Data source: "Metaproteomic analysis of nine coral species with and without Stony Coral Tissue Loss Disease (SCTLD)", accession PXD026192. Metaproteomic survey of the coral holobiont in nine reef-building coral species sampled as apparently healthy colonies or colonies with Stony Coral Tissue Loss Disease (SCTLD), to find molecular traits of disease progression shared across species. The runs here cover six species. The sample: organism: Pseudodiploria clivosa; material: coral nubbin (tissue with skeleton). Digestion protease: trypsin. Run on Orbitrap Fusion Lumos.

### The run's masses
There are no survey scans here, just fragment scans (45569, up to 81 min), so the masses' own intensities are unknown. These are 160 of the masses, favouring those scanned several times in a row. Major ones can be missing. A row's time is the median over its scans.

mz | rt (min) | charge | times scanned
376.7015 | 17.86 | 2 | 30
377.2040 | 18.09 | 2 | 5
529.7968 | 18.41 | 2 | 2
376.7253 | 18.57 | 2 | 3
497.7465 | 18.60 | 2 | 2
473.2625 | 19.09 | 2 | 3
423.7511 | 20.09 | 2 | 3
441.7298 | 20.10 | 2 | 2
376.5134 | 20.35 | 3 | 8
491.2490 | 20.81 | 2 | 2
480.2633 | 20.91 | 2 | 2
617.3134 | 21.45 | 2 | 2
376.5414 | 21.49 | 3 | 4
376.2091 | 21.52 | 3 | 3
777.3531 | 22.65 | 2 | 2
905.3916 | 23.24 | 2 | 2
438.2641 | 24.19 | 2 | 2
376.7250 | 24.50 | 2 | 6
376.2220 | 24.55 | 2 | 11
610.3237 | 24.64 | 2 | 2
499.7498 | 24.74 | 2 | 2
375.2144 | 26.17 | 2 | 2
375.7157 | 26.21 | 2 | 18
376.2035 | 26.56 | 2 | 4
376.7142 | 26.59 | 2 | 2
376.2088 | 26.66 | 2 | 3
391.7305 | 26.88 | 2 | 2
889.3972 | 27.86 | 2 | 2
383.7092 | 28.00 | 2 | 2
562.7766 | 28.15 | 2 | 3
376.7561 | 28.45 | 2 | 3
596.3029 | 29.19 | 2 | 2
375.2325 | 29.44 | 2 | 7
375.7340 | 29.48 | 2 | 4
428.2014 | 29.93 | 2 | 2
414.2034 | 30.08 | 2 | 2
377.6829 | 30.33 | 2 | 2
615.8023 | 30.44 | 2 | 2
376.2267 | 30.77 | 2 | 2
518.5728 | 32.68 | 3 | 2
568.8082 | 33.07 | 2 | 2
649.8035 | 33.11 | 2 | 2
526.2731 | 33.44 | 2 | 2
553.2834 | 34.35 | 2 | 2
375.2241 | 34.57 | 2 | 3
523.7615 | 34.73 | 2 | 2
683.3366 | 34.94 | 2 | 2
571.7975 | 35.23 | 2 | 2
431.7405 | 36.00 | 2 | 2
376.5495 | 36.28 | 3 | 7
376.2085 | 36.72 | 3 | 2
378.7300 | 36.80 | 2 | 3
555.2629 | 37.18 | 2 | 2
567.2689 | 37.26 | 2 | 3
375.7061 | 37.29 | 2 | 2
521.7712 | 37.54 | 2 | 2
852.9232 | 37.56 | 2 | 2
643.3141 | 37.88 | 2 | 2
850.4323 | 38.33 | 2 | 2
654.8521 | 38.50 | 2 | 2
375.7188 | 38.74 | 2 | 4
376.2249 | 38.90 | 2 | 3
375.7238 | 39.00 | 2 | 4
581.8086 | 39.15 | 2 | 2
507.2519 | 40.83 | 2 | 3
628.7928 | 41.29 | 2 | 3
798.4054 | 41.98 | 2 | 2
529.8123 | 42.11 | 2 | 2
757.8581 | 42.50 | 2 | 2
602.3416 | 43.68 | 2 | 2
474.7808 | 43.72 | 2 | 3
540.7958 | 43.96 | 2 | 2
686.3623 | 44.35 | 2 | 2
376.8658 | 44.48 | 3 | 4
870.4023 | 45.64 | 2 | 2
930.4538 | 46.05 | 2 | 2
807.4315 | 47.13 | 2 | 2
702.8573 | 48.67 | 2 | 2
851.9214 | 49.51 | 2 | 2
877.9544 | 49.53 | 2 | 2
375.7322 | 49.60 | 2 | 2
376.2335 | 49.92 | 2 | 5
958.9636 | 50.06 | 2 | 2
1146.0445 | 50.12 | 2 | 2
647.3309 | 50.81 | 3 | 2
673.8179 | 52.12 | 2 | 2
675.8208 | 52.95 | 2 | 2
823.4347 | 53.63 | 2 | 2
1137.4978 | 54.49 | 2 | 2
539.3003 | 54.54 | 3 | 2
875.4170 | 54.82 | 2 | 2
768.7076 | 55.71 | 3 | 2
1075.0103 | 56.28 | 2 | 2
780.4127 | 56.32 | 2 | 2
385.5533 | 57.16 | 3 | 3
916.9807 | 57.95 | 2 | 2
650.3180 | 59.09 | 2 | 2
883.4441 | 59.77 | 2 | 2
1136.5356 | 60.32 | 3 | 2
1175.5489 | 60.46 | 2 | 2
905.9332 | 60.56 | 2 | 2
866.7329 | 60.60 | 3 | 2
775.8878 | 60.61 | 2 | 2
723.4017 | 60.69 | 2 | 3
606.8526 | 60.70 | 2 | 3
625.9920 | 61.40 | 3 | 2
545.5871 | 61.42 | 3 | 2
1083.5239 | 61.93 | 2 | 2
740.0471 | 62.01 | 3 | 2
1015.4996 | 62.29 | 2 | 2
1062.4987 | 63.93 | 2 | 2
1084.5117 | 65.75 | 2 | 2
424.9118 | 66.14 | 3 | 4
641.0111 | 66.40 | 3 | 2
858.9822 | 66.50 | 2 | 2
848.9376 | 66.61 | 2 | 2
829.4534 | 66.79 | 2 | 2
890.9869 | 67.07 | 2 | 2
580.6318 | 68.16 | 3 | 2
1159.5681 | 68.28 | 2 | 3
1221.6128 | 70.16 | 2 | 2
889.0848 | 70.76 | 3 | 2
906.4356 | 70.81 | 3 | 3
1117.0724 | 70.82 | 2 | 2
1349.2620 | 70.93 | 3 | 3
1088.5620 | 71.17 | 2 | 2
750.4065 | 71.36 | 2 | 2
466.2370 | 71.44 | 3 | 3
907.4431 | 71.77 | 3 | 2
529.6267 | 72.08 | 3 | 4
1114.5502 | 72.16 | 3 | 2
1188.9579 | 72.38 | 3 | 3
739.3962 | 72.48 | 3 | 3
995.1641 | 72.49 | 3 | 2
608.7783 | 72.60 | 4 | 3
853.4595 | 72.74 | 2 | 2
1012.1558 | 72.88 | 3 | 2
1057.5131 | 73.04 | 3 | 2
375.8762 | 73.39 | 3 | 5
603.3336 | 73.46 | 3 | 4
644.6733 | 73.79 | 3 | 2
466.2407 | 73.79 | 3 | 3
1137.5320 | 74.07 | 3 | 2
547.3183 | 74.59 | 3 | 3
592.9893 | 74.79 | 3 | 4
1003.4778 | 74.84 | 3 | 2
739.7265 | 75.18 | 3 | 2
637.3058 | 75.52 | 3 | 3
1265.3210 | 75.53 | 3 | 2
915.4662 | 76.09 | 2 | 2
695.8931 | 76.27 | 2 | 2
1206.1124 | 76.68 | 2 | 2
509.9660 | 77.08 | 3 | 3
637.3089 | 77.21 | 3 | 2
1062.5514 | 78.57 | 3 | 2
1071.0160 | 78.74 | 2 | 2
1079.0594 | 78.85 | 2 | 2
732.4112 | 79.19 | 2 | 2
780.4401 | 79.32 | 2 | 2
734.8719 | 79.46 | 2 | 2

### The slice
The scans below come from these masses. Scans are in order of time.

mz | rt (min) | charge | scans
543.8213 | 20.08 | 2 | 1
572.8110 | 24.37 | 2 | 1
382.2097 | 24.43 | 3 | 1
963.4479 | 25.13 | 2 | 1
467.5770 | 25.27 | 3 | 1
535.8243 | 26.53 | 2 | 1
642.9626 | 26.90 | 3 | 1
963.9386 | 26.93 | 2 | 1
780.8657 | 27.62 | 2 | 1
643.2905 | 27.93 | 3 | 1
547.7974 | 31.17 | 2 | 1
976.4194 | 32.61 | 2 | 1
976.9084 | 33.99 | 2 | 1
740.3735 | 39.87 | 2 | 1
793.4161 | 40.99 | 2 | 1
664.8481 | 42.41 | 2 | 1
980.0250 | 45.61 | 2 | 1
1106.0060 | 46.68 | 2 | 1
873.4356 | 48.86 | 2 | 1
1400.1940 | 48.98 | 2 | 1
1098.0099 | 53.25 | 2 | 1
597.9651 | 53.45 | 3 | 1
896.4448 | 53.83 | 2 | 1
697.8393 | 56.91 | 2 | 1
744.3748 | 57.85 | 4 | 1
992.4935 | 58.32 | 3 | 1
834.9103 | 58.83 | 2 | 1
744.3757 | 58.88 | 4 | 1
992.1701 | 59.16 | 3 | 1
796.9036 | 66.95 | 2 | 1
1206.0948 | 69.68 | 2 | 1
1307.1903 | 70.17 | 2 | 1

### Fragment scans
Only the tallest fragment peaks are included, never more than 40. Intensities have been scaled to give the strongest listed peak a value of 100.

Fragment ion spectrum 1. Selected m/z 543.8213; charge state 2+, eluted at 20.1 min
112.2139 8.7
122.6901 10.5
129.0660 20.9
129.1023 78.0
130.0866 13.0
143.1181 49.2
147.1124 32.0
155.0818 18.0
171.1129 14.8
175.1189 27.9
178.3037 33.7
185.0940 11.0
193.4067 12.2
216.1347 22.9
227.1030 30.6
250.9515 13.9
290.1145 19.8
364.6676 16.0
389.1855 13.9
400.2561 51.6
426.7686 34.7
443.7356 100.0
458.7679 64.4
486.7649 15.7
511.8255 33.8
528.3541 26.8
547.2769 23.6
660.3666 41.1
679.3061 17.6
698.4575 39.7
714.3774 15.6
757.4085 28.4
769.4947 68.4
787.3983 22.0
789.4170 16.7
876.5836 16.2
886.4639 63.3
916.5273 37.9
Ranked matches:
1. AVM[Oxidation]AAVKPGVK - secure
Identified fragments: y1-H2O+ = 129.1023, y1-NH3+ = 130.0866, a2+ = 143.1181, y1+ = 147.1124, b2+ = 171.1129, int. M[Oxidation]AA = 290.1145, b4+ = 389.1855, y4+ = 400.2561, y9-CH4SO++ = 426.7686, y9++ = 458.7679, precursor-CH4SO++ = 511.8255, y5+ = 528.3541, y7+ = 698.4575, y8+ = 769.4947, y9+ = 916.5273

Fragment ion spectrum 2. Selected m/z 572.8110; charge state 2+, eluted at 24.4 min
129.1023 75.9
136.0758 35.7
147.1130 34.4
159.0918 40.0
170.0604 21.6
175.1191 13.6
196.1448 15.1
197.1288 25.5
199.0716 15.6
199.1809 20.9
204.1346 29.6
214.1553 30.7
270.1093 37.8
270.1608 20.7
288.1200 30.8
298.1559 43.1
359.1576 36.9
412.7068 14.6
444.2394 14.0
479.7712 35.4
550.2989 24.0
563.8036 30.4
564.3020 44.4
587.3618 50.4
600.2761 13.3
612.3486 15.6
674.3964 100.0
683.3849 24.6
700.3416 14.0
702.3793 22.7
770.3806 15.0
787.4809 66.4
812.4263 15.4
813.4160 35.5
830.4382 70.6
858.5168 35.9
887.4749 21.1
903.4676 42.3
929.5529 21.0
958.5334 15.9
Ranked matches:
1. QLGYATHAVGK - secure
Identified fragments: y1-H2O+ = 129.1023, Imm-Y = 136.0758, y1+ = 147.1130, y2+ = 204.1346, a2+ = 214.1553, b8-H2O++ = 412.7068, precursor-H2O++ = 563.8036, precursor-NH3++ = 564.3020, y6+ = 612.3486, y7+ = 683.3849, y9+ = 903.4676

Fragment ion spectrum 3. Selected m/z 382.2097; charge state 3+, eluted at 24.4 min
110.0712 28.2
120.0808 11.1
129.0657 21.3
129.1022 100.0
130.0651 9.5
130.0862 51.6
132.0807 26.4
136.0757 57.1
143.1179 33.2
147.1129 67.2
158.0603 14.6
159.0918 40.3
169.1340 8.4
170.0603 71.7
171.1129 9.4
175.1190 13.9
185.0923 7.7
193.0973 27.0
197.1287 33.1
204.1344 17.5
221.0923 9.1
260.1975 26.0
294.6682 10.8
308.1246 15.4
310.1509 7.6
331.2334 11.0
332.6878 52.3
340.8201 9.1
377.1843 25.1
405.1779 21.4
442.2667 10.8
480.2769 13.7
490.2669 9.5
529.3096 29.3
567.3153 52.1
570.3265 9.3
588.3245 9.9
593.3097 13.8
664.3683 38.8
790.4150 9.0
Ranked matches:
1. QLGYATHAVGK - uncertain
Identified fragments: Imm-H = 110.0712, y1-H2O+ = 129.1022, y1-NH3+ = 130.0862, Imm-Y = 136.0757, y1+ = 147.1129, y2+ = 204.1344, int. ATH = 310.1509, b7-H2O++ = 377.1843

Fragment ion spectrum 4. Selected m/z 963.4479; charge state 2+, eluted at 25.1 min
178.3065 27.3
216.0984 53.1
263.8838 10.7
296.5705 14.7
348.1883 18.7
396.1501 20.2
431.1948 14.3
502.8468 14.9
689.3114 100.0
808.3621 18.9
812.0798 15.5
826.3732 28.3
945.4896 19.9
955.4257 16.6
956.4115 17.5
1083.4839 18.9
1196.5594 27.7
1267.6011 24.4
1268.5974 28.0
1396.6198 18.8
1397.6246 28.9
Ranked matches:
1. TNAGSVEAIQEHPEDSNK - secure
Identified fragments: b2+ = 216.0984, y3+ = 348.1883, b5+ = 431.1948, y6+ = 689.3114, y7-H2O+ = 808.3621, y7+ = 826.3732, y8+ = 955.4257, y9+ = 1083.4839, y10+ = 1196.5594, y11+ = 1267.6011, y11+ isotope = 1268.5974, y12+ = 1396.6198, y12+ isotope = 1397.6246

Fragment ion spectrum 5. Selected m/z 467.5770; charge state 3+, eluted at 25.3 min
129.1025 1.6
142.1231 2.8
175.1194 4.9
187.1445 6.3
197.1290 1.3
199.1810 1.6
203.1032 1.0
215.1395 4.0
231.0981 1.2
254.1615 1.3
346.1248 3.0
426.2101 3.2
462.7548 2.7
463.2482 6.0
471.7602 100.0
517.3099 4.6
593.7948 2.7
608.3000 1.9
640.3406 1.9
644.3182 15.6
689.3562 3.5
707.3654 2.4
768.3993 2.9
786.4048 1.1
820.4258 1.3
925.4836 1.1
Ranked matches:
1. ITEDPRGDTLQR - secure
Identified fragments: y1+ = 175.1194, a2+ = 187.1445, b2-H2O+ = 197.1290, int. TE-CO = 203.1032, b2+ = 215.1395, int. TE = 231.0981, int. PR = 254.1615, int. TED = 346.1248, int. DPRG = 426.2101, y8-H2O++ = 462.7548, y8-NH3++ = 463.2482, y8++ = 471.7602, y4+ = 517.3099, y10++ = 593.7948, int. PRGDTL = 640.3406, y11++ = 644.3182, y6+ = 689.3562, y8-NH3+ = 925.4836

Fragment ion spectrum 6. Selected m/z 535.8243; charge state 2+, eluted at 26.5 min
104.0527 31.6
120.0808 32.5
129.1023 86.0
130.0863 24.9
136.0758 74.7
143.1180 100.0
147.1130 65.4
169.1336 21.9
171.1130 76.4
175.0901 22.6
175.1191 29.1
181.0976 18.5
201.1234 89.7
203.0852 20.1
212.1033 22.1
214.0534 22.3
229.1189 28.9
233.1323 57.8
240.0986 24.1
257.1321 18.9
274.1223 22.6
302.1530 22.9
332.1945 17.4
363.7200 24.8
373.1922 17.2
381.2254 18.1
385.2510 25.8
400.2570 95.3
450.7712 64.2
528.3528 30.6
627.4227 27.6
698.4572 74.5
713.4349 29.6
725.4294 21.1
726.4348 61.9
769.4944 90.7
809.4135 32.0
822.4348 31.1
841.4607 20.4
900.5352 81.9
Against scan 1, the neutral mass is about 15.99 Da lighter. Recurring here: scan 1's b2+, y1+, y4+, y5+, y7+ and y8+. Moved by the same mass, divided by the ion's charge: scan 1's b4+ to 373.1922, y9+ to 900.5352, y9++ to 450.7712.
Ranked matches:
1. AVMAAVKPGVK - secure
Identified fragments: Imm-M = 104.0527, y1-H2O+ = 129.1023, y1-NH3+ = 130.0863, a2+ = 143.1180, y1+ = 147.1130, b2+ = 171.1130, int. MA-CO = 175.0901, int. MA = 203.0852, int. MAA = 274.1223, b3+ = 302.1530, b4+ = 373.1922, y8++ = 385.2510, y4+ = 400.2570, y9++ = 450.7712, y5+ = 528.3528, y6+ = 627.4227, y7+ = 698.4572, y8+ = 769.4944, y9+ = 900.5352

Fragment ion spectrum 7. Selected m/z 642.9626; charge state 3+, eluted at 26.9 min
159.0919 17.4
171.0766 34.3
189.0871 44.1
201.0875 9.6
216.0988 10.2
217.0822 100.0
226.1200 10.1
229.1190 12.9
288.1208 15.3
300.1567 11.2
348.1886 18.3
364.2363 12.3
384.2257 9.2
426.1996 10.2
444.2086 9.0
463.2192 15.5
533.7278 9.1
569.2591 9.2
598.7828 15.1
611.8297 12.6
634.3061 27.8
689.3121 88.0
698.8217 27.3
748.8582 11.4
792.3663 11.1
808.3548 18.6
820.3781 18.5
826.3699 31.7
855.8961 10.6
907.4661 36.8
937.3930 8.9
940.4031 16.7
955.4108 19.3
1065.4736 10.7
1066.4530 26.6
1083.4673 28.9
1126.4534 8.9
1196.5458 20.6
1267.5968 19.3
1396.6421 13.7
Compared with scan 4, the neutral mass is about 0.98 Da heavier. Recurring here: scan 4's y3+, y6+, y7+, y8+, y9+, y10+, y11+ and y12+. Moved by the same mass: that scan's b2+ to 217.0822.
Ranked matches:
1. TN[Deamidated]AGSVEAIQEHPEDSNK - probable
Identified fragments: a2+ = 189.0871, int. EA = 201.0875, int. AGS = 216.0988, b2+ = 217.0822, int. VE = 229.1190, b3+ = 288.1208, int. VEA = 300.1567, y3+ = 348.1886, y4+ = 463.2192, y9-NH3++ = 533.7278, y10++ = 598.7828, y11++ = 634.3061, y6+ = 689.3121, y12++ = 698.8217, y7-H2O+ = 808.3548, y15++ = 820.3781, y7+ = 826.3699, y16++ = 855.8961, y8-H2O+ = 937.3930, y8+ = 955.4108, y9-H2O+ = 1065.4736, y9-NH3+ = 1066.4530, y9+ = 1083.4673, y10+ = 1196.5458, y11+ = 1267.5968, y12+ = 1396.6421

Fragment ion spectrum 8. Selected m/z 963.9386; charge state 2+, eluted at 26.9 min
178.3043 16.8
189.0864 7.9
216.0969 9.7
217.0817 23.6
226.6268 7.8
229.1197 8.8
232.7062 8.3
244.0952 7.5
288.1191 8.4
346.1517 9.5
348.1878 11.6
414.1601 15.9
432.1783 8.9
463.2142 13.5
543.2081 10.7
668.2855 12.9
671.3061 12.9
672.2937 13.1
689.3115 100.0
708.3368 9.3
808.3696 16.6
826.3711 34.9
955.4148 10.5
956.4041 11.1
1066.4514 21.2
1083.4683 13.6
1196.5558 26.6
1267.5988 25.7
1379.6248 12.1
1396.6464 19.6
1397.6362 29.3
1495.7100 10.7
Same neutral mass as scan 7, in a different charge state and at about the same time. The peaks in common include scan 7's y4+, y6+, y7+, y8+, y9+, y10+, y11+ and y12+.
Ranked matches:
1. TN[Deamidated]AGSVEAIQEHPEDSNK - probable
Identified fragments: a2+ = 189.0864, int. AGS = 216.0969, b2+ = 217.0817, int. VE = 229.1197, int. N[Deamidated]AG = 244.0952, b3+ = 288.1191, y3+ = 348.1878, b5-H2O+ = 414.1601, b5+ = 432.1783, y4+ = 463.2142, int. PEDSN = 543.2081, y6-H2O+ = 671.3061, y6-NH3+ = 672.2937, y6+ = 689.3115, y7-H2O+ = 808.3696, y7+ = 826.3711, y8+ = 955.4148, y9-NH3+ = 1066.4514, y9+ = 1083.4683, y10+ = 1196.5558, y11+ = 1267.5988, y12-NH3+ = 1379.6248, y12+ = 1396.6464, y13+ = 1495.7100

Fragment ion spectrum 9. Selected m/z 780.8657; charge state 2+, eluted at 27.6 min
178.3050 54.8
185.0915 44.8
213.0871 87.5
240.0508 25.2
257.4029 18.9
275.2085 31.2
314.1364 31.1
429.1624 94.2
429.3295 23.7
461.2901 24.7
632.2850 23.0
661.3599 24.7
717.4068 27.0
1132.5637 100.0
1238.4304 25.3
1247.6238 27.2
Ranked matches:
1. PDTDPTASDAEWKK - probable
Identified fragments: a2+ = 185.0915, b2+ = 213.0871, y2+ = 275.2085, b3+ = 314.1364, b4+ = 429.1624, y3+ = 461.2901, y10+ = 1132.5637

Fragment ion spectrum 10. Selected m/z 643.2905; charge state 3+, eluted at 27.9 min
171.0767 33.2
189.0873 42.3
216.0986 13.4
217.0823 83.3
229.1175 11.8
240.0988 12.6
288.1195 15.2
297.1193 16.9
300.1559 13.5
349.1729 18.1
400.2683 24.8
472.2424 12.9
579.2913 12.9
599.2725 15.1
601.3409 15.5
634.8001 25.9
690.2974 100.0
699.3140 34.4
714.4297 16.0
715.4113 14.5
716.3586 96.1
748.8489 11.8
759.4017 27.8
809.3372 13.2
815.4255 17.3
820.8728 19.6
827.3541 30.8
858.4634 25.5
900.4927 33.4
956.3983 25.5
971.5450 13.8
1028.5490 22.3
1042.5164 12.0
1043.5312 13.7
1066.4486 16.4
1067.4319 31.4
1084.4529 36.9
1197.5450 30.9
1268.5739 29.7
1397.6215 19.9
Relative to scan 7, the neutral mass is about 0.98 Da heavier. The peaks in common include scan 7's b2+ and b3+. Moved by the same mass: scan 7's y3+ to 349.1729, y6+ to 690.2974, y7+ to 827.3541, y8+ to 956.3983, y9+ to 1084.4529.
Ranked matches:
1. TN[Deamidated]AGSVEAIQEHPEDSN[Deamidated]K - probable
Identified fragments: a2+ = 189.0873, int. AGS = 216.0986, b2+ = 217.0823, int. VE = 229.1175, b3+ = 288.1195, int. VEA = 300.1559, y3+ = 349.1729, y10++ = 599.2725, y11++ = 634.8001, y6+ = 690.2974, y12++ = 699.3140, y13++ = 748.8489, y7-H2O+ = 809.3372, y15++ = 820.8728, y7+ = 827.3541, y8+ = 956.3983, y9-H2O+ = 1066.4486, y9-NH3+ = 1067.4319, y9+ = 1084.4529, y10+ = 1197.5450, y11+ = 1268.5739, y12+ = 1397.6215

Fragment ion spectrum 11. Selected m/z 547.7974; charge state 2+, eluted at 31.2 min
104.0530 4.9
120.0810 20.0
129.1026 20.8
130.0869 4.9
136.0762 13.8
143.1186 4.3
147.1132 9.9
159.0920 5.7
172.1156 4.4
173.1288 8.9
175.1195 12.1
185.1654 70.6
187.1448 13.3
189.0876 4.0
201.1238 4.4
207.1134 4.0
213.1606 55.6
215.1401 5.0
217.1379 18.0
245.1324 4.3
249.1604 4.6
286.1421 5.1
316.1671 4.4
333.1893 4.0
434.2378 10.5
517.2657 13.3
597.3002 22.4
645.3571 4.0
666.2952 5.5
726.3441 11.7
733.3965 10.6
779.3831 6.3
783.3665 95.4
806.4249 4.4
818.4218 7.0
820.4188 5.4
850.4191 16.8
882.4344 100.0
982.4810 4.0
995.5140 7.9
Ranked matches:
1. VIVGEYTTGR - uncertain
2. VLVGEYTTGR - uncertain
The sequence fits with Ile and with Leu.
Identified fragments (first sequence): Imm-Y = 136.0762, y1+ = 175.1195, a2+ = 185.1654, b2+ = 213.1606, int. VGE = 286.1421, y3+ = 333.1893, y4+ = 434.2378, y5+ = 597.3002, y6+ = 726.3441, y7+ = 783.3665, y8+ = 882.4344, y9+ = 995.5140

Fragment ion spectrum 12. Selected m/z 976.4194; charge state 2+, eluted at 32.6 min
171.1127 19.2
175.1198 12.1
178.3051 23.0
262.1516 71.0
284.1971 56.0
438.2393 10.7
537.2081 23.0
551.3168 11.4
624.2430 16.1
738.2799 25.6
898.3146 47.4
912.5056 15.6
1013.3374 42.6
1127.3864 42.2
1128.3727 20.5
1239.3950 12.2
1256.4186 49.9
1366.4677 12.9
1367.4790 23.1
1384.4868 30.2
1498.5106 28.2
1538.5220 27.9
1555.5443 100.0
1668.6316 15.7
Ranked matches:
1. IGILGNEQNDC[Carbamidomethyl]NSC[Carbamidomethyl]DSR - probable
Identified fragments: b2+ = 171.1127, y1+ = 175.1198, y2+ = 262.1516, b3+ = 284.1971, y4+ = 537.2081, b6-NH3+ = 551.3168, y5+ = 624.2430, y6+ = 738.2799, y7+ = 898.3146, y8+ = 1013.3374, y9+ = 1127.3864, y11-H2O+ = 1366.4677, y11+ = 1384.4868, y12+ = 1498.5106, y13-NH3+ = 1538.5220, y13+ = 1555.5443, y14+ = 1668.6316

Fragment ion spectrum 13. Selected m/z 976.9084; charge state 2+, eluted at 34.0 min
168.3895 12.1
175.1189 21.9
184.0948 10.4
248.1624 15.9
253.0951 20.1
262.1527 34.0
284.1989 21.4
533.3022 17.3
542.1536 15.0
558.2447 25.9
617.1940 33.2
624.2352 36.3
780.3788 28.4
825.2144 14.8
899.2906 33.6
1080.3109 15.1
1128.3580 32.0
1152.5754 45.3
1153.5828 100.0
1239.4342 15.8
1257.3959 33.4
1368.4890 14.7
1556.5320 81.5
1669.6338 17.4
Ranked matches:
1. IGILGNEQNDC[Carbamidomethyl]DSC[Carbamidomethyl]DSR - probable
Identified fragments: y1+ = 175.1189, y2+ = 262.1527, b3+ = 284.1989, y5+ = 624.2352, y7+ = 899.2906, y9+ = 1128.3580, y13+ = 1556.5320, y14+ = 1669.6338

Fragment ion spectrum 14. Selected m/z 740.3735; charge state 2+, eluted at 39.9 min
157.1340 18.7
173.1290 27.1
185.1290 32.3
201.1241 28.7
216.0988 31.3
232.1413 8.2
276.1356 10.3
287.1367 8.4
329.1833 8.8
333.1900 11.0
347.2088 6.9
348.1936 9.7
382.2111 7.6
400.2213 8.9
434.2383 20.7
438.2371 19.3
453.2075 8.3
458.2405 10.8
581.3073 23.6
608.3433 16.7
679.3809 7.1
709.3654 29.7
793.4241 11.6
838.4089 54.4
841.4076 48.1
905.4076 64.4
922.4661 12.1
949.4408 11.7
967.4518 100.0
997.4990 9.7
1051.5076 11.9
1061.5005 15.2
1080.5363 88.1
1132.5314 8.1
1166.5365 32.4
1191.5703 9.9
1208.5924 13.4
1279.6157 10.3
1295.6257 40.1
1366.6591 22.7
Ranked matches:
1. LSIN[Deamidated]EENAGIGYAK - favoured
2. ISIN[Deamidated]EENAGIGYAK - outside chance
The sequence fits with Ile and with Leu.
Identified fragments (first sequence): a2+ = 173.1290, b2+ = 201.1241, y4+ = 438.2371, y6+ = 608.3433, y7+ = 679.3809, y8+ = 793.4241, y9+ = 922.4661, y10+ = 1051.5076, y11+ = 1166.5365, y12+ = 1279.6157, y13+ = 1366.6591

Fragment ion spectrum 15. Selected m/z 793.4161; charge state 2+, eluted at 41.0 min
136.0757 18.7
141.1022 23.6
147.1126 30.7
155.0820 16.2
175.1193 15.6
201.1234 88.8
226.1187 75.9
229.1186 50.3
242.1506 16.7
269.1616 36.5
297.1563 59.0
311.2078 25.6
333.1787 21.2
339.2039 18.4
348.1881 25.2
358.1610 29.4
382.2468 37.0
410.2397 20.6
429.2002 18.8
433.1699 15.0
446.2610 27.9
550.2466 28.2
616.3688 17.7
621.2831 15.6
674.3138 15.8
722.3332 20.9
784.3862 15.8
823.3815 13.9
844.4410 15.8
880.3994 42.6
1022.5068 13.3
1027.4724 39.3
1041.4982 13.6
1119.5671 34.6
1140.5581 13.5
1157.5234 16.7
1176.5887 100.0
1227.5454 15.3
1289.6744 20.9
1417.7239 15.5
Ranked matches:
1. APGAIGPYN[Deamidated]QAVIADK - probable
2. APGAIGPYNQ[Deamidated]AVIADK - outside chance
Positional isomers that this scan does not fully resolve.
Identified fragments (first sequence): Imm-Y = 136.0757, a2+ = 141.1022, y1+ = 147.1126, int. PG = 155.0820, b3+ = 226.1187, int. GAI = 242.1506, a4+ = 269.1616, b4+ = 297.1563, y3+ = 333.1787, int. PGAI = 339.2039, a5+ = 382.2468, b5+ = 410.2397, int. GPYN[Deamidated] = 433.1699, y4+ = 446.2610, y6+ = 616.3688, int. PYN[Deamidated]QAV = 674.3138, y9+ = 1022.5068, b11+ = 1041.4982, y10+ = 1119.5671, b12+ = 1140.5581, y11+ = 1176.5887, y12+ = 1289.6744, y14+ = 1417.7239

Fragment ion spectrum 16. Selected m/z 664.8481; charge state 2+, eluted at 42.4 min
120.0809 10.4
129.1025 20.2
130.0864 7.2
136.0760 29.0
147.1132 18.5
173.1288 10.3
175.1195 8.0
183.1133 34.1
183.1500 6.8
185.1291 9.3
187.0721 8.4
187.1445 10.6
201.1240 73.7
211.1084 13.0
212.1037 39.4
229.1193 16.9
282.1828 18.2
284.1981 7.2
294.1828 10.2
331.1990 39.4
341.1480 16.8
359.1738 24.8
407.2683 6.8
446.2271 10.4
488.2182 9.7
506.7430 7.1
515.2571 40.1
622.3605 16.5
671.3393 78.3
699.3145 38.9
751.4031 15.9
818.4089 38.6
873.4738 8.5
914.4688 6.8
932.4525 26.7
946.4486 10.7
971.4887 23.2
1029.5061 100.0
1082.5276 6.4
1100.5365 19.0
Ranked matches:
1. LSVPNFPQDPSK - secure
Identified fragments: Imm-F = 120.0809, y1-H2O+ = 129.1025, y1-NH3+ = 130.0864, y1+ = 147.1132, a2+ = 173.1288, b2-H2O+ = 183.1133, b2+ = 201.1240, int. PN = 212.1037, b3-H2O+ = 282.1828, y3+ = 331.1990, int. PQD = 341.1480, int. PNF = 359.1738, y4+ = 446.2271, int. FPQD = 488.2182, y9-NH3++ = 506.7430, y9++ = 515.2571, y6+ = 671.3393, int. PNFPQD = 699.3145, y7+ = 818.4089, y8+ = 932.4525, y9+ = 1029.5061

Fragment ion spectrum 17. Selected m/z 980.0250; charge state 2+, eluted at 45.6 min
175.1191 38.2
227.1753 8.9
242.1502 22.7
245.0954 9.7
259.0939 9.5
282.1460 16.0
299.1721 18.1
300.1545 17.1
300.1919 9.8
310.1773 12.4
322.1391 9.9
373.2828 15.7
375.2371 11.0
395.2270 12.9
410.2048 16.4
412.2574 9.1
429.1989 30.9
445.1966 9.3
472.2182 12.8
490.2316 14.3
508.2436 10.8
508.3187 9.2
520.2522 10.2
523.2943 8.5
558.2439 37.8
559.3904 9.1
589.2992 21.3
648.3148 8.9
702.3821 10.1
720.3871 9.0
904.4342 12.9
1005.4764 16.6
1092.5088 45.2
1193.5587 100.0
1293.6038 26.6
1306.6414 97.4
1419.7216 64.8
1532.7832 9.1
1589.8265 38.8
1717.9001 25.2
Ranked matches:
1. LQQGLLLTSTQQQMVDR - secure
Identified fragments: y1+ = 175.1191, int. LL = 227.1753, b2+ = 242.1502, int. QGL = 299.1721, b4-NH3+ = 410.2048, int. QGLL = 412.2574, y4+ = 520.2522, b5-NH3+ = 523.2943, y5+ = 648.3148, y7+ = 904.4342, y8+ = 1005.4764, y9+ = 1092.5088, y10+ = 1193.5587, y11+ = 1306.6414, y12+ = 1419.7216, y14+ = 1589.8265, y15+ = 1717.9001

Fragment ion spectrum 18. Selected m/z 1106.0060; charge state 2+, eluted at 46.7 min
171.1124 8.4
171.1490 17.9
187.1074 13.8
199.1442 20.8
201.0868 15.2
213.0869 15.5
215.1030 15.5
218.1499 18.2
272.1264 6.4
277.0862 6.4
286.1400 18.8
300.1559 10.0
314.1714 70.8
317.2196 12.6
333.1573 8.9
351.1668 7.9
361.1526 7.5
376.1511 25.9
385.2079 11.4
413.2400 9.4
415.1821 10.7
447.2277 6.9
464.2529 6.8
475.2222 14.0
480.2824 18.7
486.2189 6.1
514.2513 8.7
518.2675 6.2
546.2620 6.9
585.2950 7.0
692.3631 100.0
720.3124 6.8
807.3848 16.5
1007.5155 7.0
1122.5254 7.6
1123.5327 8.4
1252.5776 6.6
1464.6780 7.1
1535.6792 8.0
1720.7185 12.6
Ranked matches:
1. VVDVAEAEM[Oxidation]EN[Deamidated]SLDPDYVAK - probable
Identified fragments: int. VA = 171.1124, a2+ = 171.1490, int. VD-CO = 187.1074, b2+ = 199.1442, int. AE = 201.0868, int. DP = 213.0869, int. VD = 215.1030, y2+ = 218.1499, int. AEA = 272.1264, int. EM[Oxidation] = 277.0862, int. DVA = 286.1400, int. VAE = 300.1559, b3+ = 314.1714, y3+ = 317.2196, int. PDY = 376.1511, int. VDVA = 385.2079, b4+ = 413.2400, int. DVAE = 415.1821, int. PDYV = 475.2222, y4+ = 480.2824, y6+ = 692.3631, y7+ = 807.3848, y10+ = 1122.5254, y10+ isotope = 1123.5327

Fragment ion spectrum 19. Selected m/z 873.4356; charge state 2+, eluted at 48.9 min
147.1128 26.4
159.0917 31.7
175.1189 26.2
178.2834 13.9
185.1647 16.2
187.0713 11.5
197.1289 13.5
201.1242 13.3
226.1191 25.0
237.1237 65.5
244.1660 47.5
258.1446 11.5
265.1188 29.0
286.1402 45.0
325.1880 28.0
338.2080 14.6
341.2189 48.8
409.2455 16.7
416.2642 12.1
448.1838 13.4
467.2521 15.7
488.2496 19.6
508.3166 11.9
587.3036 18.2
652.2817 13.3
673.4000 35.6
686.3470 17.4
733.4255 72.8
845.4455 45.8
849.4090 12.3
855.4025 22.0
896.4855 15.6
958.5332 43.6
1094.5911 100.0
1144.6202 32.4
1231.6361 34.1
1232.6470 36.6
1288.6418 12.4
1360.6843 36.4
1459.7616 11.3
Ranked matches:
1. TYSNWPTYPQVYVK - secure
Identified fragments: y1+ = 147.1128, Imm-W = 159.0917, a2+ = 237.1237, b2+ = 265.1188, int. PQV = 325.1880, y3+ = 409.2455, b4-H2O+ = 448.1838, int. YPQV = 488.2496, y4+ = 508.3166, y6+ = 733.4255, y7+ = 896.4855, y9+ = 1094.5911

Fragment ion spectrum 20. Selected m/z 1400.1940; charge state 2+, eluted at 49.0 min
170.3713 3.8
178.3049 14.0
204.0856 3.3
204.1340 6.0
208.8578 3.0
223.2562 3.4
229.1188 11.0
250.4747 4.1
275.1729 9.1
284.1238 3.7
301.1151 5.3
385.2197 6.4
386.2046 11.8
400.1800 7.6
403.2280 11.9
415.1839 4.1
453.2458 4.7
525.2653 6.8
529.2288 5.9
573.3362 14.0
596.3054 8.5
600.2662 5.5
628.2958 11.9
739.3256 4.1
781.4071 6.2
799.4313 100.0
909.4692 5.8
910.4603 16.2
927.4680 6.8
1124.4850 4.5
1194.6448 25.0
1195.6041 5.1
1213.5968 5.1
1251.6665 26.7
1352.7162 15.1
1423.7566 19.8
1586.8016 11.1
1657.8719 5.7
Ranked matches: no reliable match

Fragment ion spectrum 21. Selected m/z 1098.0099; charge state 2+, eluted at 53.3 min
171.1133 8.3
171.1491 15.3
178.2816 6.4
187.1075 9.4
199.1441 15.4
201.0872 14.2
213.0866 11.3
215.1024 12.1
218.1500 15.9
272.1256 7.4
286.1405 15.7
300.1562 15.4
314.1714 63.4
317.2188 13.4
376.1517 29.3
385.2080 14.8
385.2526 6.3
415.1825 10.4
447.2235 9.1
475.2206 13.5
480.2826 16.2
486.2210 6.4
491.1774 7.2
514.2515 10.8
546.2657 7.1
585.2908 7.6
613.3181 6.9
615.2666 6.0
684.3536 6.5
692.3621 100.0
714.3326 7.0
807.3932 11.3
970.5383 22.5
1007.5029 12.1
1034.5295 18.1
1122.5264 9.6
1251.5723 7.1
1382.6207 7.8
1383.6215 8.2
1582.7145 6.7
Relative to scan 18, the neutral mass is about 15.99 Da lighter. The peaks in common include that scan's b2+, b3+, y2+, y3+, y4+, y6+, y7+ and y10+.
Ranked matches:
1. VVDVAEAEMEN[Deamidated]SLDPDYVAK - secure
Identified fragments: int. VA = 171.1133, a2+ = 171.1491, int. VD-CO = 187.1075, b2+ = 199.1441, int. AE = 201.0872, int. DP = 213.0866, int. VD = 215.1024, y2+ = 218.1500, int. AEA = 272.1256, int. DVA = 286.1405, int. VAE = 300.1562, b3+ = 314.1714, y3+ = 317.2188, int. PDY = 376.1517, int. VDVA = 385.2080, int. DVAE = 415.1825, int. PDYV = 475.2206, y4+ = 480.2826, int. DPDY = 491.1774, b6+ = 613.3181, b7+ = 684.3536, y6+ = 692.3621, y7+ = 807.3932, y9+ = 1007.5029, y10+ = 1122.5264, y11+ = 1251.5723, y12+ = 1382.6207, y12+ isotope = 1383.6215, y14+ = 1582.7145

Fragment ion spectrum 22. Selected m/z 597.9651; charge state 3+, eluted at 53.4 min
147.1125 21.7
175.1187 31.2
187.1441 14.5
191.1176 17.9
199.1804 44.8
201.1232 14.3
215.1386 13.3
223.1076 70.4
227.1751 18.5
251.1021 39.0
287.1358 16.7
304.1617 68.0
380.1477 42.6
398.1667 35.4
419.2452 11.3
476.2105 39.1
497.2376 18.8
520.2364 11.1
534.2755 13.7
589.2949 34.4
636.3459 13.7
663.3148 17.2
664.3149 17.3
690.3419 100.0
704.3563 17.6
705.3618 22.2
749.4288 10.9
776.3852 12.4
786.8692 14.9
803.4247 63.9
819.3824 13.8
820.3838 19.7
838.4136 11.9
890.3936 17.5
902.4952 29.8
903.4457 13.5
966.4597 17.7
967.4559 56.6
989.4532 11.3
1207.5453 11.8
Ranked matches:
1. SYELPDGQVITIGDER - secure
Identified fragments: y1+ = 175.1187, int. IT-CO = 187.1441, int. IT = 215.1386, a2+ = 223.1076, b2+ = 251.1021, y2-NH3+ = 287.1358, y2+ = 304.1617, b3+ = 380.1477, int. PDGQ = 398.1667, y4+ = 476.2105, int. PDGQV = 497.2376, y5+ = 589.2949, y6+ = 690.3419, y7+ = 803.4247, b8+ = 890.3936, y8+ = 902.4952, b9+ = 989.4532

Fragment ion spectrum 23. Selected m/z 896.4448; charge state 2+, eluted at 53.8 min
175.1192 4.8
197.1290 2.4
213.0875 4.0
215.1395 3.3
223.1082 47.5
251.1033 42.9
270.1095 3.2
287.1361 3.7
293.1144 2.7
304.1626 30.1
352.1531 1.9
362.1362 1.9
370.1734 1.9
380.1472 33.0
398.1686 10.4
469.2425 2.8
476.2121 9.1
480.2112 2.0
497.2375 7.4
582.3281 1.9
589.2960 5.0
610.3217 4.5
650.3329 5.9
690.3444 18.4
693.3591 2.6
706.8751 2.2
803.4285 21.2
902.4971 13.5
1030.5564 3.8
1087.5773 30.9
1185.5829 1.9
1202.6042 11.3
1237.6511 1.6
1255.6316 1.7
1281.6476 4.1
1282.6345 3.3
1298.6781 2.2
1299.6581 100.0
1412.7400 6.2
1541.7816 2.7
Same neutral mass as scan 22, in a different charge state and at about the same time. Recurring here: scan 22's b3+, y1+, y2+, y4+, y5+, y6+, y7+ and y8+.
Ranked matches:
1. SYELPDGQVITIGDER - secure
Identified fragments: y1+ = 175.1192, int. IT-H2O = 197.1290, int. PD = 213.0875, int. IT = 215.1395, a2+ = 223.1082, b2+ = 251.1033, int. PDG = 270.1095, y2-NH3+ = 287.1361, int. YE = 293.1144, y2+ = 304.1626, a3+ = 352.1531, b3-H2O+ = 362.1362, b3+ = 380.1472, int. PDGQ = 398.1686, y4+ = 476.2121, int. PDGQV = 497.2375, y5+ = 589.2960, int. PDGQVI = 610.3217, y12++ = 650.3329, y6+ = 690.3444, y13++ = 706.8751, y7+ = 803.4285, y8+ = 902.4971, y9+ = 1030.5564, y10+ = 1087.5773, b11-H2O+ = 1185.5829, y11+ = 1202.6042, y12-H2O+ = 1281.6476, y12-NH3+ = 1282.6345, b12-H2O+ = 1298.6781, y12+ = 1299.6581, y13+ = 1412.7400, y14+ = 1541.7816

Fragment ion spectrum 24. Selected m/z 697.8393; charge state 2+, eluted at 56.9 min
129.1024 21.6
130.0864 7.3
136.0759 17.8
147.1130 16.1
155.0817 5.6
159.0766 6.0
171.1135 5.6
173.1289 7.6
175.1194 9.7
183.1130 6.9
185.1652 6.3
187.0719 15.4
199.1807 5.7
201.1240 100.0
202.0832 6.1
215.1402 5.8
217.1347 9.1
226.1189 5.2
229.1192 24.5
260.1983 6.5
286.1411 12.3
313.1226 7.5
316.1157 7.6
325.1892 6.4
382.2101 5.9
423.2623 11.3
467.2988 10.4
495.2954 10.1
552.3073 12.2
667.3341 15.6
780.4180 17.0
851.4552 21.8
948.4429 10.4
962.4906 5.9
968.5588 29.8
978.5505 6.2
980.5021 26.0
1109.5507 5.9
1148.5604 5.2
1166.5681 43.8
Ranked matches:
1. DLGEEALN[Deamidated]EYLK - secure
Identified fragments: y1-H2O+ = 129.1024, y1-NH3+ = 130.0864, Imm-Y = 136.0759, y1+ = 147.1130, int. GE-CO = 159.0766, int. LG = 171.1135, int. GE = 187.0719, a2+ = 201.1240, b2+ = 229.1192, y2+ = 260.1983, b3+ = 286.1411, int. GEE = 316.1157, y3+ = 423.2623, y4+ = 552.3073, y5+ = 667.3341, y6+ = 780.4180, y7+ = 851.4552, y8-H2O+ = 962.4906, y8+ = 980.5021, y9+ = 1109.5507, y10-H2O+ = 1148.5604, y10+ = 1166.5681

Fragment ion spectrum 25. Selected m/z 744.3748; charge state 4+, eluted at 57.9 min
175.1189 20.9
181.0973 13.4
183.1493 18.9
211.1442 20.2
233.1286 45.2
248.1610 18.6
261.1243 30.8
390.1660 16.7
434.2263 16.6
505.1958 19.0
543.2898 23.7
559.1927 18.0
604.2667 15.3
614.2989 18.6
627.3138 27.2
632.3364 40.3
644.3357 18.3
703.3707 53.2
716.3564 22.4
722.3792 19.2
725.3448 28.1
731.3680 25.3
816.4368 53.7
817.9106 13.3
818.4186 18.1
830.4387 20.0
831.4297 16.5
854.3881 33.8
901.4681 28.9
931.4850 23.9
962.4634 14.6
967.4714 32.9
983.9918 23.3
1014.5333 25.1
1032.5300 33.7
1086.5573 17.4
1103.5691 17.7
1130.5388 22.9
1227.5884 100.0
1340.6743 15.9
Ranked matches:
1. IPYEN[Deamidated]VYKPGTDQKLPYIEYQGETK - favoured
Identified fragments: a2+ = 183.1493, b2+ = 211.1442, y2+ = 248.1610, int. PYE = 390.1660, y4+ = 434.2263, int. PYEN[Deamidated] = 505.1958, y10++ = 614.2989, int. PGTDQK = 627.3138, y6+ = 725.3448, b14++ = 817.9106, b14++ isotope = 818.4186, y7+ = 854.3881, y8+ = 967.4714, y17++ = 983.9918, y9+ = 1130.5388, y10+ = 1227.5884, y11+ = 1340.6743

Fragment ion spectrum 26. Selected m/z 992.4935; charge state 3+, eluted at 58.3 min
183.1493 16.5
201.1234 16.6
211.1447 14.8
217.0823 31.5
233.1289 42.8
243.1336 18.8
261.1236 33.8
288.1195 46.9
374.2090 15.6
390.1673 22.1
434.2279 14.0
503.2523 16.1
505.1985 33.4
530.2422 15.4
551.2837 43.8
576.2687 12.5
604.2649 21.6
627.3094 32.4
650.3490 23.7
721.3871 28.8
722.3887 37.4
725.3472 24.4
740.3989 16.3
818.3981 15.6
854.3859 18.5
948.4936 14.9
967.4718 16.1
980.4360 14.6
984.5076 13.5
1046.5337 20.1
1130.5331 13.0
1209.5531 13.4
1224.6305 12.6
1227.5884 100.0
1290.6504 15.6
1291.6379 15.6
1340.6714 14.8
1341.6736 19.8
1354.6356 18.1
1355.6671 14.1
Ranked matches:
1. IPYEN[Deamidated]VYKPGTDQ[Deamidated]KLPYIEYQGETK - uncertain
2. IPYEN[Deamidated]VYKPGTDQKLPYIEYQGETK via the M+1 peak - outside chance
A deamidated peptide is hard to tell from a heavier isotope of the unmodified one.
Identified fragments (first sequence): a2+ = 183.1493, b2+ = 211.1447, int. GET = 288.1195, b3+ = 374.2090, int. PYE = 390.1673, y4+ = 434.2279, b4+ = 503.2523, int. PYEN[Deamidated]V = 604.2649, y6+ = 725.3472, b14++ = 818.3981, y7+ = 854.3859, y8+ = 967.4718, y9+ = 1130.5331, y10+ = 1227.5884, b22-NH3++ = 1291.6379, y11+ = 1340.6714, y11+ isotope = 1341.6736, b23-H2O++ = 1355.6671

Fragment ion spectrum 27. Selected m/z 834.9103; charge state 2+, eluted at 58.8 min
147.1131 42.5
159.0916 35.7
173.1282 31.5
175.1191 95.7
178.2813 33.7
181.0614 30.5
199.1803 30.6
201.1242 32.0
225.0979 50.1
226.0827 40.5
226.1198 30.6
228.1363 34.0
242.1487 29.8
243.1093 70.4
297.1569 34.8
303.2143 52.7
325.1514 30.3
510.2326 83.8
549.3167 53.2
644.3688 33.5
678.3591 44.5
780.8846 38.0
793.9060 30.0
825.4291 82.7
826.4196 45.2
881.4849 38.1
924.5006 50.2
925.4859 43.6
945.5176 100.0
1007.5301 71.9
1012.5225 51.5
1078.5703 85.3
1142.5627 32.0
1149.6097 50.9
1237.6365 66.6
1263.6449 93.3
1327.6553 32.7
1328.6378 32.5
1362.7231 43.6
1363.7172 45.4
Ranked matches: not identified

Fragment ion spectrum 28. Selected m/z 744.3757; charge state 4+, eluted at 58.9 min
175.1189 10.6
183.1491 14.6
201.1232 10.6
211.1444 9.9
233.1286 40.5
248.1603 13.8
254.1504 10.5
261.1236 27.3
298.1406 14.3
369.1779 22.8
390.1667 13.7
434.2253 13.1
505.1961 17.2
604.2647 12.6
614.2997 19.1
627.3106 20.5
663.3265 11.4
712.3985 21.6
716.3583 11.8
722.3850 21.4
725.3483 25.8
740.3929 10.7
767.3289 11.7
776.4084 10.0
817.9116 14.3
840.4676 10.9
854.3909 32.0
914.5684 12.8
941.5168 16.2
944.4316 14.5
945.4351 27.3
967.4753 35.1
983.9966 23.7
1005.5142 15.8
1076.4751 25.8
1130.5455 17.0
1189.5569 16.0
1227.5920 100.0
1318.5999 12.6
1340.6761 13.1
Ranked matches:
1. IPYEN[Deamidated]VYKPGTDQKLPYIEYQGETK - uncertain
2. IPYENVYKPGTDQKLPYIEYQGETK via the M+1 peak - outside chance
A deamidated peptide is hard to tell from a heavier isotope of the unmodified one.
Identified fragments (first sequence): a2+ = 183.1491, b2+ = 211.1444, int. PY-CO = 233.1286, y2+ = 248.1603, int. PY = 261.1236, int. PYE = 390.1667, y4+ = 434.2253, int. PYEN[Deamidated] = 505.1961, int. PYEN[Deamidated]V = 604.2647, y10++ = 614.2997, int. PGTDQK = 627.3106, y6+ = 725.3483, int. PYEN[Deamidated]VY = 767.3289, b14++ = 817.9116, y7+ = 854.3909, y8+ = 967.4753, y17++ = 983.9966, y9+ = 1130.5455, y10+ = 1227.5920, y11+ = 1340.6761

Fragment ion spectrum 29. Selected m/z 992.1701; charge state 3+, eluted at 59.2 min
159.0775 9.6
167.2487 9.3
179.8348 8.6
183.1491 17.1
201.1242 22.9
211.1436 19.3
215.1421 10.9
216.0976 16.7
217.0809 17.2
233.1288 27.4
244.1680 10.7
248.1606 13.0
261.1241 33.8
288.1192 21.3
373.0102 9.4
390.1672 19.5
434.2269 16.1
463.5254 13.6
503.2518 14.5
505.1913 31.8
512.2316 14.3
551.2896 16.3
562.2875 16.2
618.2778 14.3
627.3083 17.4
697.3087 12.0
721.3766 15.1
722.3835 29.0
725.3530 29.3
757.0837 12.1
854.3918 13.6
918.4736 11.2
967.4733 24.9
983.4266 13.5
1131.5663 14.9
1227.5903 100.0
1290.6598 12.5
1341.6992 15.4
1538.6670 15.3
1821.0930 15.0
Ranked matches:
1. IPYENVYKPGTDQKLPYIEYQGETK via the M+1 peak - uncertain
2. IPYEN[Deamidated]VYKPGTDQKLPYIEYQGETK - outside chance
A deamidated peptide is hard to tell from a heavier isotope of the unmodified one.
Identified fragments (first sequence): a2+ = 183.1491, b2+ = 211.1436, y2+ = 248.1606, int. GET = 288.1192, int. PYE = 390.1672, y4+ = 434.2269, b4+ = 503.2518, y5+ = 562.2875, int. PGTDQK = 627.3083, y6+ = 725.3530, y7+ = 854.3918, y8+ = 967.4733, y10+ = 1227.5903, b22-NH3++ = 1290.6598

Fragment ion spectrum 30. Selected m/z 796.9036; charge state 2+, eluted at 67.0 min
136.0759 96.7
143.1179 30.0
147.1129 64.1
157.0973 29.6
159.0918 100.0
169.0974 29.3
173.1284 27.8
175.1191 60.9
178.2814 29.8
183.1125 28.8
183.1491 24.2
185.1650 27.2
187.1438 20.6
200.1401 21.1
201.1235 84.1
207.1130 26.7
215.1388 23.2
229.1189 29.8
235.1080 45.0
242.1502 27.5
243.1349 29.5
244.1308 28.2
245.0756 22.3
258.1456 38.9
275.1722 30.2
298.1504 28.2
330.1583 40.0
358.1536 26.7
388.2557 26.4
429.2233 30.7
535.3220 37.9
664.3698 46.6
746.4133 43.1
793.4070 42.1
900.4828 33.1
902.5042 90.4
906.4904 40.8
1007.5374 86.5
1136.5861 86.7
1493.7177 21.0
Ranked matches:
1. VGGGWETLEEFLQK - secure
Identified fragments: y1+ = 147.1129, b2+ = 157.0973, Imm-W = 159.0918, y2-NH3+ = 258.1456, y2+ = 275.1722, int. GGGW = 358.1536, y3+ = 388.2557, y4+ = 535.3220, y5+ = 664.3698, y6+ = 793.4070, y7+ = 906.4904, y8+ = 1007.5374, y9+ = 1136.5861, y13+ = 1493.7177

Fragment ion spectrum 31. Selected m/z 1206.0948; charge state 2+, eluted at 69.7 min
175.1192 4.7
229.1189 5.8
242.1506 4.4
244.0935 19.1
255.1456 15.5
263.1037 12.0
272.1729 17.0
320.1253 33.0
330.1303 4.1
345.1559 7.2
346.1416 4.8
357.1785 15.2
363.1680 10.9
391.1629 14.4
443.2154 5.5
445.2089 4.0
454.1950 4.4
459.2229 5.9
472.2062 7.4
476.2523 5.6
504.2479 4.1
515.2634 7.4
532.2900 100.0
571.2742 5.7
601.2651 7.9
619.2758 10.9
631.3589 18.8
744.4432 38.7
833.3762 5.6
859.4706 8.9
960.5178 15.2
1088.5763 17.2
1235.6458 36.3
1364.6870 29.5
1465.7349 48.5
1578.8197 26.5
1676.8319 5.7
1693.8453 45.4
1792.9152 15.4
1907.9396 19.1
Ranked matches:
1. FDGALN[Deamidated]VDLTEFQTN[Deamidated]LVPYPR - favoured
2. FDGAIN[Deamidated]VDITEFQTN[Deamidated]LVPYPR - outside chance
The sequence fits with Ile and with Leu.
Identified fragments (first sequence): y1+ = 175.1192, int. LN[Deamidated] = 229.1189, int. GAL = 242.1506, int. DGA = 244.0935, y2-NH3+ = 255.1456, b2+ = 263.1037, y2+ = 272.1729, b3+ = 320.1253, int. N[Deamidated]VD = 330.1303, int. DGAL = 357.1785, a4+ = 363.1680, b4+ = 391.1629, int. LN[Deamidated]VD = 443.2154, a5+ = 476.2523, b5+ = 504.2479, y4-NH3+ = 515.2634, y4+ = 532.2900, b6-H2O+ = 601.2651, b6+ = 619.2758, y5+ = 631.3589, y6+ = 744.4432, b8+ = 833.3762, y7+ = 859.4706, y8+ = 960.5178, y9+ = 1088.5763, y10+ = 1235.6458, y11+ = 1364.6870, y12+ = 1465.7349, y13+ = 1578.8197, y14-NH3+ = 1676.8319, y14+ = 1693.8453, y15+ = 1792.9152, y16+ = 1907.9396

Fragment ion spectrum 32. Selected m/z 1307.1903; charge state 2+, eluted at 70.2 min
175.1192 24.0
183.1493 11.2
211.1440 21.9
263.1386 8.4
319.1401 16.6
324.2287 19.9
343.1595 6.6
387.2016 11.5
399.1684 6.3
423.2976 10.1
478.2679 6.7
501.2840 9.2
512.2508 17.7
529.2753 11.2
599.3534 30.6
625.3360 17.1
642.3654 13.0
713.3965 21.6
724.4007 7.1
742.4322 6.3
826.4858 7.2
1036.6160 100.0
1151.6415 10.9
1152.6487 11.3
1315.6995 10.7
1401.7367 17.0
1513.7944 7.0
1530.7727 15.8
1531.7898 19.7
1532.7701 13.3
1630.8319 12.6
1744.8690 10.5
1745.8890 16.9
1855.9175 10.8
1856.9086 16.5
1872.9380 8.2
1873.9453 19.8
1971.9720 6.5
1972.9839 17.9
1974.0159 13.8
Ranked matches:
1. FGNPLLVQDVESYDPILNPVLN[Deamidated]R - probable
Identified fragments: y1+ = 175.1192, int. PL-CO = 183.1493, int. PL = 211.1440, b3+ = 319.1401, int. PLL = 324.2287, int. VQD = 343.1595, b4-NH3+ = 399.1684, int. PLLV = 423.2976, a5+ = 501.2840, b5-NH3+ = 512.2508, b5+ = 529.2753, y5+ = 599.3534, b6-NH3+ = 625.3360, b6+ = 642.3654, y6+ = 713.3965, b7-NH3+ = 724.4007, y7+ = 826.4858, y9+ = 1036.6160, y10+ = 1151.6415, y10+ isotope = 1152.6487, y12+ = 1401.7367, y13+ = 1530.7727, y15+ = 1744.8690, y16-NH3+ = 1855.9175, y16-NH3+ isotope = 1856.9086, y16+ = 1872.9380, y17+ = 1971.9720

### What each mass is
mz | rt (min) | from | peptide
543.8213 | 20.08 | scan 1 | AVM[Oxidation]AAVKPGVK
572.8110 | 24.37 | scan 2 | QLGYATHAVGK
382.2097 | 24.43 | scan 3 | QLGYATHAVGK (uncertain)
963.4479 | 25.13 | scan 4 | TNAGSVEAIQEHPEDSNK
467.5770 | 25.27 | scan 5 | ITEDPRGDTLQR
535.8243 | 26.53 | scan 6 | AVMAAVKPGVK
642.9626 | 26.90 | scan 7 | TN[Deamidated]AGSVEAIQEHPEDSNK
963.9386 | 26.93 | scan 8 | TN[Deamidated]AGSVEAIQEHPEDSNK
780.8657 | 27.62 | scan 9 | PDTDPTASDAEWKK
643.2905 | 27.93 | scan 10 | TN[Deamidated]AGSVEAIQEHPEDSN[Deamidated]K
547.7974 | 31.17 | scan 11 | VIVGEYTTGR (I or L uncertain)
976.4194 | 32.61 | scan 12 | IGILGNEQNDC[Carbamidomethyl]NSC[Carbamidomethyl]DSR
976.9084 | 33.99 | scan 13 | IGILGNEQNDC[Carbamidomethyl]DSC[Carbamidomethyl]DSR
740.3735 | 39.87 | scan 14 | LSIN[Deamidated]EENAGIGYAK (I or L uncertain)
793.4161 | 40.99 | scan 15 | APGAIGPYN[Deamidated]QAVIADK (site uncertain)
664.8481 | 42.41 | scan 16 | LSVPNFPQDPSK
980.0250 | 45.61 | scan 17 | LQQGLLLTSTQQQMVDR
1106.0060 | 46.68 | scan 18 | VVDVAEAEM[Oxidation]EN[Deamidated]SLDPDYVAK
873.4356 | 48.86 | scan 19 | TYSNWPTYPQVYVK
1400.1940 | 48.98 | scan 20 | unlabelled
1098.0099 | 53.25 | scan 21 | VVDVAEAEMEN[Deamidated]SLDPDYVAK
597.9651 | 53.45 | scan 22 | SYELPDGQVITIGDER
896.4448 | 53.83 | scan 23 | SYELPDGQVITIGDER
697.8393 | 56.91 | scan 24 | DLGEEALN[Deamidated]EYLK
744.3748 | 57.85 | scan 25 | IPYEN[Deamidated]VYKPGTDQKLPYIEYQGETK (uncertain)
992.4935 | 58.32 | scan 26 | IPYEN[Deamidated]VYKPGTDQ[Deamidated]KLPYIEYQGETK (uncertain)
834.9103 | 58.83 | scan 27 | unlabelled
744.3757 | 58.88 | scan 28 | IPYEN[Deamidated]VYKPGTDQKLPYIEYQGETK (only a guess)
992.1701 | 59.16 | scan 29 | IPYENVYKPGTDQKLPYIEYQGETK via the M+1 peak (uncertain)
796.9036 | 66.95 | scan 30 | VGGGWETLEEFLQK
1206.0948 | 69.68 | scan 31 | FDGALN[Deamidated]VDLTEFQTN[Deamidated]LVPYPR (I or L uncertain)
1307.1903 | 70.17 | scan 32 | FGNPLLVQDVESYDPILNPVLN[Deamidated]R